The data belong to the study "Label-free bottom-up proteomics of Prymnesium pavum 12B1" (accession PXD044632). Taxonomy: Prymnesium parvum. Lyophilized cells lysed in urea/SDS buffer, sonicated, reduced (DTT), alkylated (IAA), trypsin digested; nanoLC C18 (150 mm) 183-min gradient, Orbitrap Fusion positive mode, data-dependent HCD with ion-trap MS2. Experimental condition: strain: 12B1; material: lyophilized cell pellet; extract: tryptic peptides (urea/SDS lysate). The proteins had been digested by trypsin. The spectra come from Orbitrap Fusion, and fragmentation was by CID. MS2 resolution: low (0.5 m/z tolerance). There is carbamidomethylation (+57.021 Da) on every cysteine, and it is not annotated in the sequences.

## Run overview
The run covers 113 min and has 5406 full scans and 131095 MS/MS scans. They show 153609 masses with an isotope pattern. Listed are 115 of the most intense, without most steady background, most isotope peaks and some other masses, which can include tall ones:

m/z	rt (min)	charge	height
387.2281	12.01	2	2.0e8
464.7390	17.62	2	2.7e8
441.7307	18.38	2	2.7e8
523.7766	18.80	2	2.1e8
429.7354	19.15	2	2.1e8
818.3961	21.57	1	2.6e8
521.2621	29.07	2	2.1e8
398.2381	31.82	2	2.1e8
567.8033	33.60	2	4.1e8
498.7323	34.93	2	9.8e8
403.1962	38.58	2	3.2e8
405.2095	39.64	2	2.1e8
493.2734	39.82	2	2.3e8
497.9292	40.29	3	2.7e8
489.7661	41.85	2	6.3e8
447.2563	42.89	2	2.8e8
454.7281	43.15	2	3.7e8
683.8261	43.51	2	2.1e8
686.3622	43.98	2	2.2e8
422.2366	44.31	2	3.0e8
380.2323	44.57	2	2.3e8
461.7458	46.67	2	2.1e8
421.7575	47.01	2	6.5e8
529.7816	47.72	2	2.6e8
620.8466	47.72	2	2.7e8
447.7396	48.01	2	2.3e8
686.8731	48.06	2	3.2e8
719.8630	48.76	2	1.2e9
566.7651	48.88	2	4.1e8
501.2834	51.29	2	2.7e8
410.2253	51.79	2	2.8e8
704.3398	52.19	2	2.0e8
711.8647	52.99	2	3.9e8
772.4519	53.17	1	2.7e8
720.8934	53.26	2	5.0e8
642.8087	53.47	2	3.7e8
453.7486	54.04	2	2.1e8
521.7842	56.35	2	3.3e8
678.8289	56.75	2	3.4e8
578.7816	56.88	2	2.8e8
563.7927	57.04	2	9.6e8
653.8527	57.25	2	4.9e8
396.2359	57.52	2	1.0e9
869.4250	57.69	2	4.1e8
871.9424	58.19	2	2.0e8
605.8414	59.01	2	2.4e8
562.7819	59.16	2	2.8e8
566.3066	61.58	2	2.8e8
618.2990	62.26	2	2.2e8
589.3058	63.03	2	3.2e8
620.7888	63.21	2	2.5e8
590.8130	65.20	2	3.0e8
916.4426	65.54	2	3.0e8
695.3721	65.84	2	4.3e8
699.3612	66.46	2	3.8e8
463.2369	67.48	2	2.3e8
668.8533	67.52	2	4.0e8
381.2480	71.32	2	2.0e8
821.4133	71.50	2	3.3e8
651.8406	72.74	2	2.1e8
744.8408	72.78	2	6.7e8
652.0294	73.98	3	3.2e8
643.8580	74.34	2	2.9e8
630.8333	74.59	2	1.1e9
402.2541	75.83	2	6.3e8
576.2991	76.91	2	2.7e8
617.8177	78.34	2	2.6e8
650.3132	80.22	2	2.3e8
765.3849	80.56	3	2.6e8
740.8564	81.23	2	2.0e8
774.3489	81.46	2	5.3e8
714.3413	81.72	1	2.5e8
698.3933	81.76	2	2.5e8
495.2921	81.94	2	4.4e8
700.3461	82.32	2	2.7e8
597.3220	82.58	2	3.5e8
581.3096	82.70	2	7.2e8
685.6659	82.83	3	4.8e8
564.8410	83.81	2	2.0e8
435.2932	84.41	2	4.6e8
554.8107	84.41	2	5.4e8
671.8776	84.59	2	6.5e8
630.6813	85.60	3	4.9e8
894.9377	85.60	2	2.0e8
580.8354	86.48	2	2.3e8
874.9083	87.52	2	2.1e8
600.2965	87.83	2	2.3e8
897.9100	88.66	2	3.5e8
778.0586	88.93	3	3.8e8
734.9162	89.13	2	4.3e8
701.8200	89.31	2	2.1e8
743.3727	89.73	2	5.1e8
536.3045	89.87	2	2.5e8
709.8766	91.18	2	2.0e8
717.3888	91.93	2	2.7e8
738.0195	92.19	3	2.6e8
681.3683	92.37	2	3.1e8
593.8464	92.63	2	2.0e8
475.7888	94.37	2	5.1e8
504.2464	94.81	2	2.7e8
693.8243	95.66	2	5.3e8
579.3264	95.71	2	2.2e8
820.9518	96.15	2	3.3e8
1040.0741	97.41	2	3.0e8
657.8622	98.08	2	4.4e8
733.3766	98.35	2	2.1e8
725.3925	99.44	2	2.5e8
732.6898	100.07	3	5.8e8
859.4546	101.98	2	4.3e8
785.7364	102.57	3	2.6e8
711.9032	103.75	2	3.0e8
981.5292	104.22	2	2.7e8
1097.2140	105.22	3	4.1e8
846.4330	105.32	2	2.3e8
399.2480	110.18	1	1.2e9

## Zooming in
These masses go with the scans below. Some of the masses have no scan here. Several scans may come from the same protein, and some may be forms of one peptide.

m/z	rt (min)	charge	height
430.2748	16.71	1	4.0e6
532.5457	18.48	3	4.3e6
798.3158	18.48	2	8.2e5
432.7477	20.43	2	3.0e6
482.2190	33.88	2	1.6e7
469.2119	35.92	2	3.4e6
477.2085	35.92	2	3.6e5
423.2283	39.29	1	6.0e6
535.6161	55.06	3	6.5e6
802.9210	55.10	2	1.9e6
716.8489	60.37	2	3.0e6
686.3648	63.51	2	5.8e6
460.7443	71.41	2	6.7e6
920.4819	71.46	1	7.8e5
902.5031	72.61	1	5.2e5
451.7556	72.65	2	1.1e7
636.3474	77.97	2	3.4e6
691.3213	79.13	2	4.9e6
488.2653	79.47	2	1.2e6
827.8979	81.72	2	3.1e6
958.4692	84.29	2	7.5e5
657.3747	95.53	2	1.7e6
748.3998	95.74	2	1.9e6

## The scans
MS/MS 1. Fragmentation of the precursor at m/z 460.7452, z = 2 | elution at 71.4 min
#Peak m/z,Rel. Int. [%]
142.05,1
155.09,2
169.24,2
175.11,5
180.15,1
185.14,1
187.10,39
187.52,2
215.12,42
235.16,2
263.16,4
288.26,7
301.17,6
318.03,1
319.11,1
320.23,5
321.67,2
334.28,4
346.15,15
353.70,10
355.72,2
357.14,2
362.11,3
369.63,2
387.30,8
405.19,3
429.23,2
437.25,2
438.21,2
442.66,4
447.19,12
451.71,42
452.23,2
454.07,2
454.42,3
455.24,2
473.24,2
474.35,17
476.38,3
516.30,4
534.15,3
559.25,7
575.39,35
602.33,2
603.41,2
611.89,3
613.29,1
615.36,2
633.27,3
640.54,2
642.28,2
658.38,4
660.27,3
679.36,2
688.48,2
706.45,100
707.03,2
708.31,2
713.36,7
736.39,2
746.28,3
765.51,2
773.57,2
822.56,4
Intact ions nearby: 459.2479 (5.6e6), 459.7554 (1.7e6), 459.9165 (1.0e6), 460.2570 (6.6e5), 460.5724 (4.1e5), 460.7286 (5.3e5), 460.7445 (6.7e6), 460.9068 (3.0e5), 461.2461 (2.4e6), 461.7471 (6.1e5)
Annotated peaks:
* 175.11 = y1 +R
* 288.26 = y2 +L
* 387.30 = y3 +V
* 474.35 = y4 +S
* 575.39 = y5 +T
* 706.45 = y6 +M
* 353.70 = y6 2+
* 215.12 = b2 +DV
* 346.15 = b3 +M
* 447.19 = b4 +T
* 534.15 = b5 +S
* 633.27 = b6 +V
* 746.28 = b7 +L
* 688.48 = y6-H2O
* 516.30 = b5-H2O
* 615.36 = b6-H2O
* 187.10 = a2
* 451.71 = precursor-H2O 2+
Proposed peptides:
* DVMTSVLR | 99%

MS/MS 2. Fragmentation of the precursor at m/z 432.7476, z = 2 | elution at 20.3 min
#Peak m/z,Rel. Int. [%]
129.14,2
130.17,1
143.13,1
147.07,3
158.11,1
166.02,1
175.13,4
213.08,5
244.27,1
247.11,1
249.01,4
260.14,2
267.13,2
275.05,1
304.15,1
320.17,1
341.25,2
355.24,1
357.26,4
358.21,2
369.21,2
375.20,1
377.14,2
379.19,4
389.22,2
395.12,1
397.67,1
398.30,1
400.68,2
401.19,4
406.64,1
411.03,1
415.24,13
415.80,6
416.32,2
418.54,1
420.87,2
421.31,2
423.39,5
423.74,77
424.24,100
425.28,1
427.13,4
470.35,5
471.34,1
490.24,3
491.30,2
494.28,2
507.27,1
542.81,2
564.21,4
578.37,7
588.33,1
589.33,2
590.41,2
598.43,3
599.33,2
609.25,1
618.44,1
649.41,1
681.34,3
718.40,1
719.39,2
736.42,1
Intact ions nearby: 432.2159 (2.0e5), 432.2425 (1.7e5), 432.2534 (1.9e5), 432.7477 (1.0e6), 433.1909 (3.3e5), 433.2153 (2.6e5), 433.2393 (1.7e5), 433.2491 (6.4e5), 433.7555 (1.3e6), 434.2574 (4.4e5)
Annotated peaks:
* 147.07 = y1 +K
* 357.26 = y3 +PI
* 470.35 = y4 +L
* 598.43 = y5 +Q
* 267.13 = b2 +EH
* 249.01 = b2-H2O
* 490.24 = b4-H2O
* 424.24 = precursor-H2O 2+
* 471.34 = y4 13C
Proposed peptides:
* EHQLPIK | 99%

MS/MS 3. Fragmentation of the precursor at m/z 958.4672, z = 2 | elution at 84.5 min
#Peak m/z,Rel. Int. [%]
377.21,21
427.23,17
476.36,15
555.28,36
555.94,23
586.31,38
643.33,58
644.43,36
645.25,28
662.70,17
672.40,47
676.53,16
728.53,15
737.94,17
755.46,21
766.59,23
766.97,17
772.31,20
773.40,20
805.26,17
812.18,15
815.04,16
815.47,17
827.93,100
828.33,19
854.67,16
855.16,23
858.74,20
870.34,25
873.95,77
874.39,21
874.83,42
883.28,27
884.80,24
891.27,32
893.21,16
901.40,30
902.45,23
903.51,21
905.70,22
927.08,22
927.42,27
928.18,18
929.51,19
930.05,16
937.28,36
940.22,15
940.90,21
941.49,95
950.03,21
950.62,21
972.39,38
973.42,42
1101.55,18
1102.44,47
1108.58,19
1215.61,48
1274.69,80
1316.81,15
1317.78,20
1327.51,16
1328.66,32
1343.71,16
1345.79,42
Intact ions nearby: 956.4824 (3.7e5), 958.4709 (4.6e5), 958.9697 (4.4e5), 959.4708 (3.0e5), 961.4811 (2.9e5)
Annotated peaks:
* 586.31 = y5
* 643.33 = y6 +G
* 772.31 = y7 +E
* 901.40 = y8 +E
* 972.39 = y9 +A
* 1101.55 = y10 +E
* 1327.51 = y12 +LI
* 728.53 = y13 2+ +Q
* 815.47 = b7
* 927.42 = b8-NH3
Proposed peptides:
* VYPTQLIEAEEGPDQAR | 99%

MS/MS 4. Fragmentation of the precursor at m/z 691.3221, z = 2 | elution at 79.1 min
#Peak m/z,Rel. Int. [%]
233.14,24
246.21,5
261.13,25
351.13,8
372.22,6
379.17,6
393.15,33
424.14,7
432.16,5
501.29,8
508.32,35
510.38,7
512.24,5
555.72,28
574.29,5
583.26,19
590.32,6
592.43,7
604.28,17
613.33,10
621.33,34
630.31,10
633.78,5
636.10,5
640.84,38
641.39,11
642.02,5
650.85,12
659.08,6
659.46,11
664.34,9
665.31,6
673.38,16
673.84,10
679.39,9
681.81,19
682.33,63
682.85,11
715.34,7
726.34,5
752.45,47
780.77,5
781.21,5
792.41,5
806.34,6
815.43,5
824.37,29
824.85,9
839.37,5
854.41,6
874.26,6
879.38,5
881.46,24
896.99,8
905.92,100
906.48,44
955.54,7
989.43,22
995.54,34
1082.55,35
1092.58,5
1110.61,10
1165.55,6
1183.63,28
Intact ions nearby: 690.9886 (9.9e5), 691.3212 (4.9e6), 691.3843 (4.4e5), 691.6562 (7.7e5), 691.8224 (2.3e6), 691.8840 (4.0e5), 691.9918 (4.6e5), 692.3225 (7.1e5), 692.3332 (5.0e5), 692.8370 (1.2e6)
Annotated peaks:
* 246.21 = y2 +AR
* 393.15 = y3 +F
* 508.32 = y4 +D
* 621.33 = y5 +L
* 752.45 = y6 +M
* 881.46 = y7 +E
* 995.54 = y8 +N
* 1082.55 = y9 +S
* 1183.63 = y10 +T
* 592.43 = y10 2+
* 640.84 = y11 2+ +P
* 501.29 = b5
* 630.31 = b6 +E
* 989.43 = b9 +MLD
* 604.28 = y5-NH3
* 1165.55 = y10-H2O
* 613.33 = b6-NH3
* 682.33 = precursor-H2O 2+
Proposed peptides:
* TPTSNEMLDFAR | 99%

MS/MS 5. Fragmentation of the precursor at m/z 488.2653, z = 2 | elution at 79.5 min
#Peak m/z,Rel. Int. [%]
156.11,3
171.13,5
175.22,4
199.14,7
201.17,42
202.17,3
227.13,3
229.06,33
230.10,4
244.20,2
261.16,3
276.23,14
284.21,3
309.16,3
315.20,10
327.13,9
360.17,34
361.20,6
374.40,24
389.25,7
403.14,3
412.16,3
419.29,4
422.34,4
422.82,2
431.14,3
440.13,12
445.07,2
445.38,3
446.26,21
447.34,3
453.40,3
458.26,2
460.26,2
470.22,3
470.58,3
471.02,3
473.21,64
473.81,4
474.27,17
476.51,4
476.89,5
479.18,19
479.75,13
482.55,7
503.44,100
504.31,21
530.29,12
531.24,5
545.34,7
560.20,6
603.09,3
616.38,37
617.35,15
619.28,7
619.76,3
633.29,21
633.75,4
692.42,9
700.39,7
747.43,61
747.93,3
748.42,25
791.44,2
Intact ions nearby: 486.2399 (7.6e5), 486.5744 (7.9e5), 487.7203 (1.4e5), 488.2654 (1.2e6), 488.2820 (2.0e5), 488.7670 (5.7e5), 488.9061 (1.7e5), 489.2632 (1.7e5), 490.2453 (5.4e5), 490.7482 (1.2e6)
Annotated peaks:
* 175.22 = y1 +R
* 276.23 = y2 +T
* 389.25 = y3 +L
* 446.26 = y4 +G
* 503.44 = y5 +G
* 616.38 = y6 +L
* 747.43 = y7 +M
* 374.40 = y7 2+
* 229.06 = b2 +DI
* 360.17 = b3 +M
* 473.21 = b4 +L
* 530.29 = b5 +G
* 700.39 = b7 +GL
* 201.17 = a2
* 479.18 = precursor-H2O 2+
* 361.20 = b3 13C
* 447.34 = y4 13C
* 504.31 = y5 13C
* 531.24 = b5 13C
* 617.35 = y6 13C
Proposed peptides:
* DIMLGGLTR | 99%

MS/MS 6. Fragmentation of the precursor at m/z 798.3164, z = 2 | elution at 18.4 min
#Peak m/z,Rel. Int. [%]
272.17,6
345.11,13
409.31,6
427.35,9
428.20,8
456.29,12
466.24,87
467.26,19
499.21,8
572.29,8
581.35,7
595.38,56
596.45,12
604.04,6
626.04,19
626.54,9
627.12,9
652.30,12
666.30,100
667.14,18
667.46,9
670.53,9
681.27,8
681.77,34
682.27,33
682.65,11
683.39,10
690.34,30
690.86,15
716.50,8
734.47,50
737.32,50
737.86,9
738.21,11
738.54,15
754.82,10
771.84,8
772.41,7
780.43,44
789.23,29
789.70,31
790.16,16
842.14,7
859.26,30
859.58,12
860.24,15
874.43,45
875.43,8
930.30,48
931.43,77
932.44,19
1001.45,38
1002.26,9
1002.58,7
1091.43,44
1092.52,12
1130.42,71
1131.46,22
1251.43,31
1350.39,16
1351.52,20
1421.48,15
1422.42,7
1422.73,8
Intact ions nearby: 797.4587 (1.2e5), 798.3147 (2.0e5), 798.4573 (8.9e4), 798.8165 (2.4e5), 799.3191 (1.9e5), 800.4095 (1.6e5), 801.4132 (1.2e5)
Annotated peaks:
* 409.31 = y3 +YAR
* 466.24 = y4 +G
* 595.38 = y5 +E
* 666.30 = y6 +A
* 737.32 = y7 +A
* 874.43 = y8 +H
* 931.43 = y9 +G
* 1091.43 = y10 +C
* 1251.43 = y11 +C
* 626.54 = y11 2+
* 690.34 = y12 2+ +Q
* 754.82 = y13 2+ +E
* 345.11 = b3 +SEQ
* 859.26 = b7
* 930.30 = b8 +A
* 1001.45 = b9 +A
* 1130.42 = b10 +E
* 1350.39 = b12 +GY
* 1421.48 = b13 +A
* 681.27 = y12-H2O 2+
* 842.14 = b7-NH3
* 789.70 = precursor-H2O 2+
* 467.26 = y4 13C
* 596.45 = y5 13C
* 667.14 = y6 13C
* 875.43 = y8 13C
* 932.44 = y9 13C
* 1002.26 = b9 13C
* 1092.52 = y10 13C
* 1131.46 = b10 13C
* 1422.42 = b13 13C
Proposed peptides:
* SEQCCGHAAEGYAR | 99%

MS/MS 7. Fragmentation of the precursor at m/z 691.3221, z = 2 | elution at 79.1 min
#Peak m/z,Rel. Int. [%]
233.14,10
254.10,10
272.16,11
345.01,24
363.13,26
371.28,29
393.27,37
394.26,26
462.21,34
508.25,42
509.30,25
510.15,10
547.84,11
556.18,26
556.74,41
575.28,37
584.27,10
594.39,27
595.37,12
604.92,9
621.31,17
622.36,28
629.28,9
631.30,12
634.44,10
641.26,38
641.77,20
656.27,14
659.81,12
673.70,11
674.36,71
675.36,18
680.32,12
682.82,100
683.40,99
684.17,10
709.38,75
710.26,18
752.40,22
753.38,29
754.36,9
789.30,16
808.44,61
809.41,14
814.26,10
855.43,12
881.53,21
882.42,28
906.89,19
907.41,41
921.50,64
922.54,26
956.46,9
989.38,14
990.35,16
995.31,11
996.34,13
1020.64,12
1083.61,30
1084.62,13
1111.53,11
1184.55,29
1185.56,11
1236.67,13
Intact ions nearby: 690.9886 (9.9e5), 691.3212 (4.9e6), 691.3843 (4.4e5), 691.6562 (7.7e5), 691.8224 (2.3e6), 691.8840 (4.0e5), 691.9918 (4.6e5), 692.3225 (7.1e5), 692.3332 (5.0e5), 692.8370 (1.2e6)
Same precursor as scan 4 and at about the same time. Shared peaks include scan 4's b9, y3, y4, y5, y6, y7, y8 and y11 2+.
Annotated peaks:
* 393.27 = y3 +FAR
* 508.25 = y4 +D
* 621.31 = y5 +L
* 752.40 = y6 +M
* 881.53 = y7 +E
* 995.31 = y8 +N
* 641.26 = y11 2+ +PTS
* 989.38 = b9
* 272.16 = a3
Proposed peptides:
* TPTSNEMLDFAR | 99%

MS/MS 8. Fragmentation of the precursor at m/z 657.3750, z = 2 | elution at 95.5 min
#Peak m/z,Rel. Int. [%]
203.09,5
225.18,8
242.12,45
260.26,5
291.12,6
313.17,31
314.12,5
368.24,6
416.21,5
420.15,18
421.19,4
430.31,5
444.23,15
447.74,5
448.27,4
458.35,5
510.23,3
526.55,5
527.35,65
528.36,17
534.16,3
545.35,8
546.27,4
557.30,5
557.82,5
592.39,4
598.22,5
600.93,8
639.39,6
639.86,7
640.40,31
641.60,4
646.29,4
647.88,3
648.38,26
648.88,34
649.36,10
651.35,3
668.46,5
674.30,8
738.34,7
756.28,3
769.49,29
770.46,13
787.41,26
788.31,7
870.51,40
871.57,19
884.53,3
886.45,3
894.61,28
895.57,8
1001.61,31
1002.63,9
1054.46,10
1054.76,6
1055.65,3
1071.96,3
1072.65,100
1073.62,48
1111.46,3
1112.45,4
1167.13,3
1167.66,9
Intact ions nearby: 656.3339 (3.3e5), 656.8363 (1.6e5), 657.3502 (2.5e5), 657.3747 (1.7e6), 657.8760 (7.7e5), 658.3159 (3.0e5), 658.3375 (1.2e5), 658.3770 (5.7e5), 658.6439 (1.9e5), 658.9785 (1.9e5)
Annotated peaks:
* 260.26 = y2 +LK
* 430.31 = y4 +GL
* 527.35 = y5 +P
* 640.40 = y6 +L
* 769.49 = y7 +E
* 870.51 = y8 +T
* 1001.61 = y9 +M
* 1072.65 = y10 +A
* 600.93 = y11 2+ +Q
* 242.12 = b2 +LQ
* 313.17 = b3 +A
* 444.23 = b4 +M
* 545.35 = b5 +T
* 674.30 = b6 +E
* 787.41 = b7 +L
* 884.53 = b8 +P
* 1054.46 = b10 +GL
* 1167.66 = b11 +L
* 225.18 = b2-NH3
* 416.21 = a4
* 646.29 = a6
* 648.38 = precursor-H2O 2+
* 528.36 = y5 13C
* 546.27 = b5 13C
* 641.60 = y6 13C
* 770.46 = y7 13C
* 788.31 = b7 13C
* 871.57 = y8 13C
* 1002.63 = y9 13C
* 1073.62 = y10 13C
Proposed peptides:
* LQAMTELPGLLK | 99%

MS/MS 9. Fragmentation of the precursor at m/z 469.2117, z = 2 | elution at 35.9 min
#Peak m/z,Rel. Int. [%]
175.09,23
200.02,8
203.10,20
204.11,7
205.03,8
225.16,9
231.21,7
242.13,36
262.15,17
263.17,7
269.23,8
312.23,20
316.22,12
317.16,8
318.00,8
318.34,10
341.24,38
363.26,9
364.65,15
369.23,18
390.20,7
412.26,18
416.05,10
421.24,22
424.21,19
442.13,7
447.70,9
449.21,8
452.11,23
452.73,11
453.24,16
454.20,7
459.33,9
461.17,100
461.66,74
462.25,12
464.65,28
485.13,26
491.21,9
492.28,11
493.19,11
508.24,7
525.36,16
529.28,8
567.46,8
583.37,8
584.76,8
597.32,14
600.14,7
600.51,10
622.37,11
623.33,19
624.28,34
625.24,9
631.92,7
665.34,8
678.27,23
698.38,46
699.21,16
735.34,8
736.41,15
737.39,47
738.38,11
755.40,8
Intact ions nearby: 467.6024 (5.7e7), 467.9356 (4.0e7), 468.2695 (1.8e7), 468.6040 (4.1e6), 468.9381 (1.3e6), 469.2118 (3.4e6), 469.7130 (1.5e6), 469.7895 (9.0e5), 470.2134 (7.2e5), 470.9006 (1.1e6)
Annotated peaks:
* 262.15 = y2 +SR
* 491.21 = y4 +ND
* 622.37 = y5 +M
* 203.10 = b2 +MA
* 316.22 = b3 +I
* 175.09 = y1 or a2
* 461.17 = precursor-NH3 2+
Proposed peptides:
* MAIMNDSR | 90%

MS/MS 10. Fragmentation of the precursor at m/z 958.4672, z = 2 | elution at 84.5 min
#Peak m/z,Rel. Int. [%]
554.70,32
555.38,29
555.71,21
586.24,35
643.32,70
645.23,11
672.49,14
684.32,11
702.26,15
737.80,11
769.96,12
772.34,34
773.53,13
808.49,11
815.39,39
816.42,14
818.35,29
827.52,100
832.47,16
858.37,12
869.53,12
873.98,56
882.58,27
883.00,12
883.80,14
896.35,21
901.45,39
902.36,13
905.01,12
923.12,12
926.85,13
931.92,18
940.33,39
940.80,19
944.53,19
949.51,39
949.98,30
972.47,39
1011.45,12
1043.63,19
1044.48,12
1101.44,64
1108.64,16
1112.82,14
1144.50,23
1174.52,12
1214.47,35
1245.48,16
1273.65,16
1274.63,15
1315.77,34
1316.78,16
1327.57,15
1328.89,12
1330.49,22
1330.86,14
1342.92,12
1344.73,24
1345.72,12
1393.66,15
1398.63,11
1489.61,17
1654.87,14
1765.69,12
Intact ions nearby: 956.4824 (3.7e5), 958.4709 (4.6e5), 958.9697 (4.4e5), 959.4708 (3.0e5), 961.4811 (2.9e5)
The same precursor as scan 3 and at about the same time. The peaks in common include that scan's b7, y5, y6, y7, y8, y9, y10 and y12.
Annotated peaks:
* 586.24 = y5
* 643.32 = y6 +G
* 772.34 = y7 +E
* 901.45 = y8 +E
* 972.47 = y9 +A
* 1101.44 = y10 +E
* 1214.47 = y11 +I
* 1327.57 = y12 +L
* 827.52 = y15 2+ +PTQ
* 702.26 = b6
* 815.39 = b7 +I
* 944.53 = b8 +E
* 1144.50 = b10 +AE
* 1273.65 = b11 +E
* 1330.49 = b12 +G
* 684.32 = b6-H2O
* 949.51 = precursor-H2O 2+
* 773.53 = y7 13C
* 816.42 = b7 13C
* 902.36 = y8 13C
* 1274.63 = b11 13C
Proposed peptides:
* VYPTQLIEAEEGPDQAR | 99%

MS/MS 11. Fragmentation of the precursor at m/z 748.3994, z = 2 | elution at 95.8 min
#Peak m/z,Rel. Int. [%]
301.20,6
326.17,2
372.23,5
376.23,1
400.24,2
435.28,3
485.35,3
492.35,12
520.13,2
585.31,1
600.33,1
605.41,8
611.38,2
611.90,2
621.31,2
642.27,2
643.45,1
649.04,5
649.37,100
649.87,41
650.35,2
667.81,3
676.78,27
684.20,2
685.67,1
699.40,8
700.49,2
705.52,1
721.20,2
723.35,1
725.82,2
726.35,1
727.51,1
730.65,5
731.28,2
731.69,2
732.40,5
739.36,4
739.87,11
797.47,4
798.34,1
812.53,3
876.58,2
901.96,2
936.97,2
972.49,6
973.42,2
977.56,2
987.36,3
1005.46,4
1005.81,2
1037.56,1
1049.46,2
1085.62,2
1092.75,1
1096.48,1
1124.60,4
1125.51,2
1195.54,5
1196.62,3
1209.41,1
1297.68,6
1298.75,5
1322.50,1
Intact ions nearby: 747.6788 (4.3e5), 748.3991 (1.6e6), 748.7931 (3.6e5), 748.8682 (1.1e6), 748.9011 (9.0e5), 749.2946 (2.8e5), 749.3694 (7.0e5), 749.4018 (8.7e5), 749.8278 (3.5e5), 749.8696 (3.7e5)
Annotated peaks:
* 301.20 = y3 +PGK
* 372.23 = y4 +A
* 699.40 = y7 +PMV
* 812.53 = y8 +L
* 972.49 = y9 +C
* 1085.62 = y10 +I
* 1297.68 = y12 +PD
* 649.37 = y12 2+
* 797.47 = b7
* 1124.60 = b10 +PMV
* 1195.54 = b11 +A
* 700.49 = y7 13C
* 798.34 = b7 13C
* 973.42 = y9 13C
* 1125.51 = b10 13C
* 1196.62 = b11 13C
* 1298.75 = y12 13C
Proposed peptides:
* VVPDICLPMVAPGK | 99%

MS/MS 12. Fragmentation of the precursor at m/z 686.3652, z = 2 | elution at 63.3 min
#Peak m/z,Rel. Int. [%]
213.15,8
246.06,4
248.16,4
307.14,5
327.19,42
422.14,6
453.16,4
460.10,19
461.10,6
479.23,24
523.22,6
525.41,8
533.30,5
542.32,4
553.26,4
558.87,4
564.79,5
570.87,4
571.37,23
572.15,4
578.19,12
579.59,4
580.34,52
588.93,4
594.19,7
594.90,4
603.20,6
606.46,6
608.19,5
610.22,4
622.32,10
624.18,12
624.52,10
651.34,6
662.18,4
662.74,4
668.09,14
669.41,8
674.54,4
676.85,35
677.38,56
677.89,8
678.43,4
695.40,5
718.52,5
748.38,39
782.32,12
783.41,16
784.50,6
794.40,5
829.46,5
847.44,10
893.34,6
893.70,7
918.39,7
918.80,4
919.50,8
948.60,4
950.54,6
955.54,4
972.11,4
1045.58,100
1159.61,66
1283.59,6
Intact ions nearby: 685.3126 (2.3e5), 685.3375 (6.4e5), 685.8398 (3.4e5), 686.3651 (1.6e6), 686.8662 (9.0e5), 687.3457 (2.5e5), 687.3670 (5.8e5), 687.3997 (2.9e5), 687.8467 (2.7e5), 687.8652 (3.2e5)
Annotated peaks:
* 307.14 = y2 +CK
* 422.14 = y3 +D
* 479.23 = y4 +G
* 578.19 = y5 +V
* 748.38 = y7 +AV
* 847.44 = y8 +V
* 948.60 = y9 +T
* 1045.58 = y10 +P
* 1159.61 = y11 +N
* 580.34 = y11 2+
* 213.15 = b2 +VI
* 327.19 = b3 +N
* 525.41 = b5 +PT
* 624.52 = b6 +V
* 695.40 = b7 +A
* 794.40 = b8 +V
* 893.70 = b9 +V
* 950.54 = b10 +G
* 829.46 = y8-H2O
* 571.37 = y11-H2O 2+
* 606.46 = b6-H2O
Proposed peptides:
* VINPTVAVVGDCK | 99%

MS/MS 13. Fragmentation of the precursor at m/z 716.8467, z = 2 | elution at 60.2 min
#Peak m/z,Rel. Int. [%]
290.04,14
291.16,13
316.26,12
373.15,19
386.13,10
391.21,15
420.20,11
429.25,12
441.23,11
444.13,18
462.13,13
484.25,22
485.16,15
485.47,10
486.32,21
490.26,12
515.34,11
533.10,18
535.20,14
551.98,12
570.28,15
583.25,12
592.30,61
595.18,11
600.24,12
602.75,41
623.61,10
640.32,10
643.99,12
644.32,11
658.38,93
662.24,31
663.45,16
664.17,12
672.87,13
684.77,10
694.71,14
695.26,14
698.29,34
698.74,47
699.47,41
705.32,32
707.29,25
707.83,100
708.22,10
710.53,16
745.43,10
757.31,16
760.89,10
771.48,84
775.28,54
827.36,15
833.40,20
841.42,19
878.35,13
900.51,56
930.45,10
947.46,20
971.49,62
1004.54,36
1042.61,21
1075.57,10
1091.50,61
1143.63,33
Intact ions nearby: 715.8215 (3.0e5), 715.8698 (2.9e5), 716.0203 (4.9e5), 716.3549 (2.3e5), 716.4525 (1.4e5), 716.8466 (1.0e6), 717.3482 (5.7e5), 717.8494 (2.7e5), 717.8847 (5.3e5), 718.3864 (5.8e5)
Annotated peaks:
* 490.26 = y4
* 658.38 = y6 +PA
* 771.48 = y7 +L
* 900.51 = y8 +E
* 971.49 = y9 +A
* 486.32 = y9 2+
* 1042.61 = y10 +A
* 1143.63 = y11 +T
* 290.04 = b2 +CE
* 391.21 = b3 +T
* 462.13 = b4 +A
* 533.10 = b5 +A
* 662.24 = b6 +E
* 775.28 = b7 +L
* 640.32 = y6-H2O
* 373.15 = b3-H2O
* 444.13 = b4-H2O
* 644.32 = b6-H2O
* 757.31 = b7-H2O
* 707.83 = precursor-H2O 2+
Proposed peptides:
* CETAAELPATIEK | 99%

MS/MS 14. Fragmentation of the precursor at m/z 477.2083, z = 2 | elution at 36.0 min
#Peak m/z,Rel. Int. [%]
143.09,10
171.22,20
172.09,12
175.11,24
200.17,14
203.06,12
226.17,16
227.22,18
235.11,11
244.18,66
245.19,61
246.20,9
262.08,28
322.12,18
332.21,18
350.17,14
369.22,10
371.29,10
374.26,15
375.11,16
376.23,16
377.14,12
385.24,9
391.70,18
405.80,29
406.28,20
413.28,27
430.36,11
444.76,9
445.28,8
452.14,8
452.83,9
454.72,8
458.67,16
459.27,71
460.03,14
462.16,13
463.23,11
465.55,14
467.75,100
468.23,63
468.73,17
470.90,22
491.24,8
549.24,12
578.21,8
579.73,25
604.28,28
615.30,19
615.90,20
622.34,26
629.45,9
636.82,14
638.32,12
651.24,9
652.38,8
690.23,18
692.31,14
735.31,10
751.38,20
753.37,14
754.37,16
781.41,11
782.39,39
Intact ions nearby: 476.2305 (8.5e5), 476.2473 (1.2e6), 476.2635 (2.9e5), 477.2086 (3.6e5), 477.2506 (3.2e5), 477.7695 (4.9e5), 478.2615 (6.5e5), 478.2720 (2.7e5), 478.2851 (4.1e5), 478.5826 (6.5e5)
Compared with scan 9, the neutral mass is about 15.99 Da heavier. Recurring here: that scan's b2, y2 and y4. Moved by the same mass: that scan's y5 to 638.32.
Annotated peaks:
* 262.08 = y2 +SR
* 491.24 = y4 +ND
* 638.32 = y5 +M(+15.99)
* 751.38 = y6 +I
* 203.06 = b2 +MA
* 692.31 = b6
* 244.18 = y2-H2O
* 445.28 = b4-H2O
* 175.11 = y1 or a2
* 467.75 = precursor-H2O 2+
Proposed peptides:
* MAIM(+15.99)NDSR | 60%
* M(+15.99)AIMNDSR | 35%
Same sequence; the site is what is uncertain.

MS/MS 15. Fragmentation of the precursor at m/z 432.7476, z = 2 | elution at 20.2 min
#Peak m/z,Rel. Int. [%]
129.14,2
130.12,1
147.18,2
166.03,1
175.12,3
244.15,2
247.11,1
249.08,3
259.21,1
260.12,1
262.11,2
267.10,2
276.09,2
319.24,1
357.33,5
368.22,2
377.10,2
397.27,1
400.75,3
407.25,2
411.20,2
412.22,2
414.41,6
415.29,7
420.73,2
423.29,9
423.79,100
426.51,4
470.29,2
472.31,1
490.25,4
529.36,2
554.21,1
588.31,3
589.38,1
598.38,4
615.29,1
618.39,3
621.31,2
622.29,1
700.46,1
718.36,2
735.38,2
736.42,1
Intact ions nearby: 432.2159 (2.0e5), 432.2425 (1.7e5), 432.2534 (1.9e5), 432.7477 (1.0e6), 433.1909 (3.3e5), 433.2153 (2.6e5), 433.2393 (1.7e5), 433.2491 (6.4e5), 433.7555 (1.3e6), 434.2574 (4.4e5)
The same precursor as scan 2 and at about the same time. Shared peaks include that scan's y1, y3, y4 and y5.
Annotated peaks:
* 147.18 = y1 +K
* 357.33 = y3 +PI
* 470.29 = y4 +L
* 598.38 = y5 +Q
* 735.38 = y6 +H
* 718.36 = b6
* 249.08 = b2-H2O
* 377.10 = b3-H2O
* 490.25 = b4-H2O
* 588.31 = b5-NH3
* 423.79 = precursor-H2O 2+
* 589.38 = b5-NH3 13C
* 736.42 = y6 13C
Proposed peptides:
* EHQLPIK | 99%

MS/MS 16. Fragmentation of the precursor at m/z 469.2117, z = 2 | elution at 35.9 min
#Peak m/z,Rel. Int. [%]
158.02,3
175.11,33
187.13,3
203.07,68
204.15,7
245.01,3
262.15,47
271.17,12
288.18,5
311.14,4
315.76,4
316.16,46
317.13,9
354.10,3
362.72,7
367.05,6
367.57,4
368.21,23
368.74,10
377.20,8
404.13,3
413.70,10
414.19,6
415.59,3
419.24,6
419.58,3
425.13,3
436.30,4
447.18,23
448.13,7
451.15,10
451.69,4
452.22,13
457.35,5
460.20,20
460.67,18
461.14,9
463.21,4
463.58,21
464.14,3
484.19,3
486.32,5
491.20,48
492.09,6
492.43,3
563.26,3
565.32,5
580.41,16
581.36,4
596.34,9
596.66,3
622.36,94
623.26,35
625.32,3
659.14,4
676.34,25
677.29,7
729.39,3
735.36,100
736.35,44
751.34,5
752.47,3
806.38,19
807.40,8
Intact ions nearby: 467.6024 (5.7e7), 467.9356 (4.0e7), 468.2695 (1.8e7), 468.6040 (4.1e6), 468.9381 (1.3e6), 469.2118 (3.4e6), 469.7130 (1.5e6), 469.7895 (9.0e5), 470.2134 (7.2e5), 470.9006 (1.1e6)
Same precursor as scan 9 and at about the same time. Recurring here: scan 9's b2, b3, y2, y4 and y5.
Annotated peaks:
* 262.15 = y2 +SR
* 377.20 = y3 +D
* 491.20 = y4 +N
* 622.36 = y5 +M
* 735.36 = y6 +I
* 368.21 = y6 2+
* 806.38 = y7 +A
* 203.07 = b2 +MA
* 316.16 = b3 +I
* 447.18 = b4 +M
* 676.34 = b6 +ND
* 288.18 = a3
* 419.24 = a4
* 175.11 = y1 or a2
* 460.20 = precursor-H2O 2+
* 448.13 = b4 13C
* 492.09 = y4 13C
* 623.26 = y5 13C
* 677.29 = b6 13C
* 736.35 = y6 13C
* 807.40 = y7 13C
Proposed peptides:
* MAIMNDSR | 99%

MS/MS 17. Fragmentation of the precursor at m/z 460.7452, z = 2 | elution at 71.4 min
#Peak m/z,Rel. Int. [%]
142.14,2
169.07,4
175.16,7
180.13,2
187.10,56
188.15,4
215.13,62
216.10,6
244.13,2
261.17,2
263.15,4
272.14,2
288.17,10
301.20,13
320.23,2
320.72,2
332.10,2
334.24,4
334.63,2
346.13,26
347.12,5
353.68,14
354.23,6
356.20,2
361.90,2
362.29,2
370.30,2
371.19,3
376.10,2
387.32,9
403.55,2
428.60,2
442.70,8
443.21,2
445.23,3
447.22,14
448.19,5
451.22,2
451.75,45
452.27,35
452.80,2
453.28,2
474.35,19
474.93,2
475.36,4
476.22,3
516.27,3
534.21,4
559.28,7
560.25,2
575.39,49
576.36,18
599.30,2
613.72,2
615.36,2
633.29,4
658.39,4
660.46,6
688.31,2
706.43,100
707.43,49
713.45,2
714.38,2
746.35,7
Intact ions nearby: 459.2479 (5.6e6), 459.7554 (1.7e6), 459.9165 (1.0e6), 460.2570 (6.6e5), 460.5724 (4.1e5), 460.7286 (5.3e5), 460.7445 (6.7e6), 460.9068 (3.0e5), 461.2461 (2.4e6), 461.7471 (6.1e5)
The same precursor as scan 1 and at about the same time. Shared peaks include scan 1's b7, y1, y2, y3, y4, y5, y6 and y6 2+.
Annotated peaks:
* 175.16 = y1 +R
* 288.17 = y2 +L
* 387.32 = y3 +V
* 474.35 = y4 +S
* 575.39 = y5 +T
* 706.43 = y6 +M
* 353.68 = y6 2+
* 215.13 = b2 +DV
* 346.13 = b3 +M
* 447.22 = b4 +T
* 534.21 = b5 +S
* 633.29 = b6 +V
* 746.35 = b7 +L
* 516.27 = b5-H2O
* 615.36 = b6-H2O
* 187.10 = a2
* 451.75 = precursor-H2O 2+
* 448.19 = b4 13C
* 576.36 = y5 13C
* 707.43 = y6 13C
Proposed peptides:
* DVMTSVLR | 99%

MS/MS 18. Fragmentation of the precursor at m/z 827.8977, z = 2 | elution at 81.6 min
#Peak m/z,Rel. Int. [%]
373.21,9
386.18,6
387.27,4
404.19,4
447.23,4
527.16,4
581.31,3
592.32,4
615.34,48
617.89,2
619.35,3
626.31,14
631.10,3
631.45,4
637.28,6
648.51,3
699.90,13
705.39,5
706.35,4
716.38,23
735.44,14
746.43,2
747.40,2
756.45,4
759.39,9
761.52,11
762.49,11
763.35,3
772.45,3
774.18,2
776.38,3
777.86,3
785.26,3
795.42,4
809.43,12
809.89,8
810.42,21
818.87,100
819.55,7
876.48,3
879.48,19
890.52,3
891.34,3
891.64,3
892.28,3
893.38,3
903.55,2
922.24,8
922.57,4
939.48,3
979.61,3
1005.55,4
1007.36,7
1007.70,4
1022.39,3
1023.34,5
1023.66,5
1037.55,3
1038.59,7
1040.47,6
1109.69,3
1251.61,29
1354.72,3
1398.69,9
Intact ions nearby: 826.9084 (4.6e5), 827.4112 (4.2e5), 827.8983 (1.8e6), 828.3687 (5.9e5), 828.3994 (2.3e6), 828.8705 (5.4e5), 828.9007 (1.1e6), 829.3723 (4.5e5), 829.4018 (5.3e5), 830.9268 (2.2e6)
Annotated peaks:
* 447.23 = y4
* 615.34 = y6 +PA
* 716.38 = y7 +T
* 879.48 = y8 +Y
* 1251.61 = y11 +PFQ
* 626.31 = y11 2+
* 1398.69 = y12 +F
* 699.90 = y12 2+
* 404.19 = b3 +QQF
* 776.38 = b6 +PFQ
* 939.48 = b7 +Y
* 1040.47 = b8 +T
* 386.18 = b3-H2O
* 759.39 = b6-NH3
* 1022.39 = b8-H2O
* 818.87 = precursor-H2O 2+
Proposed peptides:
* QQFPFQYTPATNGR | 99%

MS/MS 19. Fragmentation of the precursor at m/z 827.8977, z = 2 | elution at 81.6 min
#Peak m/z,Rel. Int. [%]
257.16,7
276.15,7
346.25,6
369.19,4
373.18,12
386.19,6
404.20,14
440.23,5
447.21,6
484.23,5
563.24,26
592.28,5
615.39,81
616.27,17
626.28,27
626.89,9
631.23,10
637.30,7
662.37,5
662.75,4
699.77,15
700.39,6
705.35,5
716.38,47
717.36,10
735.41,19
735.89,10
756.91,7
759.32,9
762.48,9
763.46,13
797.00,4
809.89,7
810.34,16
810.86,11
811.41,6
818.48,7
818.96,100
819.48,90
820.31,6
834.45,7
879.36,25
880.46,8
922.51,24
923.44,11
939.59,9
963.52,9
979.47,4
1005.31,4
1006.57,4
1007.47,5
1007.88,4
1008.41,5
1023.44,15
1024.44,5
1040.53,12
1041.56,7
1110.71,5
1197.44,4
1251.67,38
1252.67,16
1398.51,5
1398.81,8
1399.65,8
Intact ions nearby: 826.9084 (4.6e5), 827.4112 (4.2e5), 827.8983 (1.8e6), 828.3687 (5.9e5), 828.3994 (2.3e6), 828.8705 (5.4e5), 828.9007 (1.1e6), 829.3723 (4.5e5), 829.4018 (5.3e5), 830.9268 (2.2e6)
The same precursor as scan 18 and at about the same time. Shared peaks include scan 18's y4, y6, y7, y8, y11, y11 2+, y12 and y12 2+.
Annotated peaks:
* 346.25 = y3 +NGR
* 447.21 = y4 +T
* 615.39 = y6 +PA
* 716.38 = y7 +T
* 879.36 = y8 +Y
* 440.23 = y8 2+
* 1007.47 = y9 +Q
* 1251.67 = y11 +PF
* 626.28 = y11 2+
* 1398.81 = y12 +F
* 699.77 = y12 2+
* 257.16 = b2 +QQ
* 404.20 = b3 +F
* 939.59 = b7
* 1040.53 = b8 +T
* 386.19 = b3-H2O
* 484.23 = b4-NH3
* 631.23 = b5-NH3
* 759.32 = b6-NH3
* 922.51 = b7-NH3
* 1023.44 = b8-NH3
* 818.96 = precursor-H2O 2+
* 616.27 = y6 13C
* 717.36 = y7 13C
* 880.46 = y8 13C
* 923.44 = b7-NH3 13C
* 1024.44 = b8-NH3 13C
* 1041.56 = b8 13C
* 1252.67 = y11 13C
* 1399.65 = y12 13C
Proposed peptides:
* QQFPFQYTPATNGR | 99%

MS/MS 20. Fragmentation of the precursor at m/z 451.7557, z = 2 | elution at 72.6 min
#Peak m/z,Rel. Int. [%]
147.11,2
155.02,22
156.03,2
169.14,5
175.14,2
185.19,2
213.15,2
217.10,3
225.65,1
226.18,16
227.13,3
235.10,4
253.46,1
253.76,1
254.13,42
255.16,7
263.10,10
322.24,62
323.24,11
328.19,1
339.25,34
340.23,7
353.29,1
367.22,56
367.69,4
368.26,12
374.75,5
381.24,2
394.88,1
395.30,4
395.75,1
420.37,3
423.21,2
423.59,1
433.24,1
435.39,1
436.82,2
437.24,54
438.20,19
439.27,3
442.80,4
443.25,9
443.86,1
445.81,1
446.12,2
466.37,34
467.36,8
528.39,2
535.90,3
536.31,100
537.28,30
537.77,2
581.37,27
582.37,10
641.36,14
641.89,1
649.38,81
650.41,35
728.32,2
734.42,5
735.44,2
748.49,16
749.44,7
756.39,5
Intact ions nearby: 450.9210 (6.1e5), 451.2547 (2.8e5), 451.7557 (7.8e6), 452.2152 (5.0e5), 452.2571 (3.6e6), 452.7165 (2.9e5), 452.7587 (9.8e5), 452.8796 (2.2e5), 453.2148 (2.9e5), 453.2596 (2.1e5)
Annotated peaks:
* 322.24 = y2 +FR
* 437.24 = y3 +D
* 536.31 = y4 +V
* 649.38 = y5 +L
* 748.49 = y6 +V
* 374.75 = y6 2+
* 155.02 = b2 +GP
* 254.13 = b3 +V
* 367.22 = b4 +L
* 466.37 = b5 +V
* 581.37 = b6 +D
* 226.18 = a3
* 442.80 = precursor-H2O 2+
* 438.20 = y3 13C
* 467.36 = b5 13C
* 537.28 = y4 13C
* 582.37 = b6 13C
* 650.41 = y5 13C
* 749.44 = y6 13C
Proposed peptides:
* GPVLVDFR | 99%

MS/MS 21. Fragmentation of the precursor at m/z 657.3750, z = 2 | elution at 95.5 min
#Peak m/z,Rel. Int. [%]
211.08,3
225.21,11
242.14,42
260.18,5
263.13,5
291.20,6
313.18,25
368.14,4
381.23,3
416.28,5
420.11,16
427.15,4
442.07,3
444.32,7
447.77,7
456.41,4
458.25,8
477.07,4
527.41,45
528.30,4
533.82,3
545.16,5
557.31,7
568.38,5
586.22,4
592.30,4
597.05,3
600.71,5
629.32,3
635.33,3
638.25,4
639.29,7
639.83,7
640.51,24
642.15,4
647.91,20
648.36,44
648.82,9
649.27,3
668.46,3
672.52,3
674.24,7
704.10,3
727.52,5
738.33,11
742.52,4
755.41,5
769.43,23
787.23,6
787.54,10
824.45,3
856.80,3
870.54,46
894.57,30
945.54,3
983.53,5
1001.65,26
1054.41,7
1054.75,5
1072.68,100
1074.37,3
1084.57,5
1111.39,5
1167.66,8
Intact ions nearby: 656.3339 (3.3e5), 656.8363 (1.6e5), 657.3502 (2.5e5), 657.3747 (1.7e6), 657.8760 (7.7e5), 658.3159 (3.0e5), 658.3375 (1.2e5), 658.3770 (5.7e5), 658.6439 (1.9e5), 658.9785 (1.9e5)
The same precursor as scan 8 and at about the same time. Recurring here: that scan's b7, b11, y2, y5, y6, y8, y9 and y10.
Annotated peaks:
* 260.18 = y2 +LK
* 527.41 = y5 +PGL
* 640.51 = y6 +L
* 870.54 = y8 +TE
* 1001.65 = y9 +M
* 1072.68 = y10 +A
* 242.14 = b2 +LQ
* 313.18 = b3 +A
* 444.32 = b4 +M
* 545.16 = b5 +T
* 674.24 = b6 +E
* 787.54 = b7 +L
* 1167.66 = b11
* 983.53 = y9-H2O
* 225.21 = b2-NH3
* 427.15 = b4-NH3
* 416.28 = a4
* 769.43 = y7 or b7-H2O
* 648.36 = precursor-H2O 2+
Proposed peptides:
* LQAMTELPGLLK | 99%

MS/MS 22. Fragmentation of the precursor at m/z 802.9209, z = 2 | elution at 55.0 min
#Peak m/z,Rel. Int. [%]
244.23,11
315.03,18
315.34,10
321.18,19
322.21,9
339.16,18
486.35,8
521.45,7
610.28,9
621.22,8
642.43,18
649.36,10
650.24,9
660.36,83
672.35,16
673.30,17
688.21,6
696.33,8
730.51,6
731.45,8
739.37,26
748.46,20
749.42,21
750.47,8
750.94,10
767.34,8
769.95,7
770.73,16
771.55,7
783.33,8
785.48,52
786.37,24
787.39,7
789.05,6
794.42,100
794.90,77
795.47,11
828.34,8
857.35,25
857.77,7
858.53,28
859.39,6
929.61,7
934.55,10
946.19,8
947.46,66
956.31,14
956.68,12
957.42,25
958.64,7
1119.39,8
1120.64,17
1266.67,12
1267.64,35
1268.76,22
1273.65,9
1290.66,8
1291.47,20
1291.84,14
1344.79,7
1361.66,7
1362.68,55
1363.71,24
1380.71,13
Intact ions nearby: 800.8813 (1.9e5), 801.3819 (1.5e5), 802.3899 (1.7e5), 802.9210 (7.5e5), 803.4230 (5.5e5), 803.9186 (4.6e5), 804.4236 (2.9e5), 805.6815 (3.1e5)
Annotated peaks:
* 244.23 = y2 +PK
* 315.03 = y3 +A
* 672.35 = y7
* 857.35 = y9 +GQ
* 956.31 = y10 +V
* 1119.39 = y11 +Y
* 1266.67 = y12 +F
* 339.16 = b3 +KPI
* 486.35 = b4 +F
* 649.36 = b5 +Y
* 748.46 = b6 +V
* 1290.66 = b12
* 783.33 = y8-NH3
* 1362.68 = y13-NH3
* 321.18 = b3-H2O
* 731.45 = b6-NH3
* 1273.65 = b12-NH3
* 1344.79 = b13-NH3
* 621.22 = a5
* 794.90 = precursor-NH3 2+
* 1363.71 = y13-NH3 13C
Proposed peptides:
* KPIFYVGQGANDAPK | 99%

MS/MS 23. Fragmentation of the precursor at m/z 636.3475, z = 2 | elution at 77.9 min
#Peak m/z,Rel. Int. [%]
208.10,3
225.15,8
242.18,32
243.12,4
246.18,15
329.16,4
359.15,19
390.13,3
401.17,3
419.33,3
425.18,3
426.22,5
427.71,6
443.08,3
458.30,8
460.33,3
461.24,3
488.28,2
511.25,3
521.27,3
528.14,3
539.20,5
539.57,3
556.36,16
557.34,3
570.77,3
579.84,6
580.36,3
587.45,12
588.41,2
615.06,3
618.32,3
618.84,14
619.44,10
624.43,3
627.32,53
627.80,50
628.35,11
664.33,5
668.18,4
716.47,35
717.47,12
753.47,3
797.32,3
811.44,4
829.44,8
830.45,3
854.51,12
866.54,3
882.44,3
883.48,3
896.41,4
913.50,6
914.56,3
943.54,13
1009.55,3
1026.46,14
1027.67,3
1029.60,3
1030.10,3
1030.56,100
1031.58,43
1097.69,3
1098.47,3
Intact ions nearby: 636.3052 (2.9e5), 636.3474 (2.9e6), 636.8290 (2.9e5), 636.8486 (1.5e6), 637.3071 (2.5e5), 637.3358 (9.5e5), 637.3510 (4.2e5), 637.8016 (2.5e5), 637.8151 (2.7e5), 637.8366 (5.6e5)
Annotated peaks:
* 246.18 = y2 +AR
* 458.30 = y4 +VL
* 587.45 = y5 +E
* 716.47 = y6 +E
* 829.44 = y7 +I
* 943.54 = y8 +N
* 1030.56 = y9 +S
* 579.84 = y10 2+ +Q
* 242.18 = b2 +LQ
* 329.16 = b3 +S
* 556.36 = b5 +NI
* 913.50 = b8 +EEV
* 1026.46 = b9 +L
* 1097.69 = b10 +A
* 811.44 = y7-H2O
* 225.15 = b2-NH3
* 425.18 = b4-H2O
* 426.22 = b4-NH3
* 797.32 = b7-NH3
* 896.41 = b8-NH3
* 1009.55 = b9-NH3
* 359.15 = y3 or y6 2+
* 627.32 = precursor-H2O 2+
* 557.34 = b5 13C
* 588.41 = y5 13C
* 717.47 = y6 13C
* 830.45 = y7 13C
* 914.56 = b8 13C
* 1031.58 = y9 13C
Proposed peptides:
* LQSNIEEVLAR | 99%

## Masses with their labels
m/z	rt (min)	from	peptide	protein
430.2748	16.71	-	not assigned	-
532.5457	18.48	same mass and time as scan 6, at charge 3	SEQCCGHAAEGYAR	Acetolactate synthase (A0AB34J562)
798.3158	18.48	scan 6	SEQCCGHAAEGYAR	Acetolactate synthase (A0AB34J562)
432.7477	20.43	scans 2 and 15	EHQLPIK	Acetolactate synthase (A0AB34J562)
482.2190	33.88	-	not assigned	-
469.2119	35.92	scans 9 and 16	MAIMNDSR	Acetolactate synthase (A0AB34J562)
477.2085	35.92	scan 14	MAIM(+15.99)NDSR (site uncertain)	Acetolactate synthase (A0AB34J562)
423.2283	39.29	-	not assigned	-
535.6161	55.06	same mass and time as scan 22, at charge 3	KPIFYVGQGANDAPK	Acetolactate synthase (A0AB34J562)
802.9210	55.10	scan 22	KPIFYVGQGANDAPK	Acetolactate synthase (A0AB34J562)
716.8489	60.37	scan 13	CETAAELPATIEK	Acetolactate synthase (A0AB34J562)
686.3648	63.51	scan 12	VINPTVAVVGDCK	Acetolactate synthase (A0AB34J562)
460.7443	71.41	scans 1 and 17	DVMTSVLR	Acetolactate synthase (A0AB34J562)
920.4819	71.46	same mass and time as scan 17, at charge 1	DVMTSVLR	Acetolactate synthase (A0AB34J562)
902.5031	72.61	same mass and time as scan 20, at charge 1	GPVLVDFR	Acetolactate synthase (A0AB34J562)
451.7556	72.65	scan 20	GPVLVDFR	Acetolactate synthase (A0AB34J562)
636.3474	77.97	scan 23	LQSNIEEVLAR	Glutamine--fructose-6-phosphate aminotransferase [isomerizing] (A0AB34IR50)
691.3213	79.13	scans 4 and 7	TPTSNEMLDFAR	LolA-like domain-containing protein (A0AB34JYH5)
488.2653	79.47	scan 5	DIMLGGLTR	Glutamine--fructose-6-phosphate aminotransferase [isomerizing] (A0AB34IR50)
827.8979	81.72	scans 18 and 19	QQFPFQYTPATNGR	Acetolactate synthase (A0AB34J562)
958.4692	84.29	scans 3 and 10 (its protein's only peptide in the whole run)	VYPTQLIEAEEGPDQAR	Ribosomal protein L46 N-terminal domain-containing protein (A0AB34K1G4) (rests on one peptide)
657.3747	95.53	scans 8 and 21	LQAMTELPGLLK	Glutamine--fructose-6-phosphate aminotransferase [isomerizing] (A0AB34IR50)
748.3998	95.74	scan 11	VVPDICLPMVAPGK	Acetolactate synthase (A0AB34J562)

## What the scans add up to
- Scans 1, 2, 6, 9, 11, 12, 13, 14, 15, 16, 17, 18, 19, 20 and 22: 10 peptides of Acetolactate synthase (AB1Y20_005076, A0AB34J562). These scans cover residues 89-102, 203-210, 242-256, 354-366, 393-406, 501-515, 555-567 and 573-594 of its 621 residues.
- Scans 5, 8, 21 and 23: 3 peptides of Glutamine--fructose-6-phosphate aminotransferase [isomerizing] (AB1Y20_008661, A0AB34IR50). These scans cover residues 15-23, 464-475 and 560-570 of its 638 residues.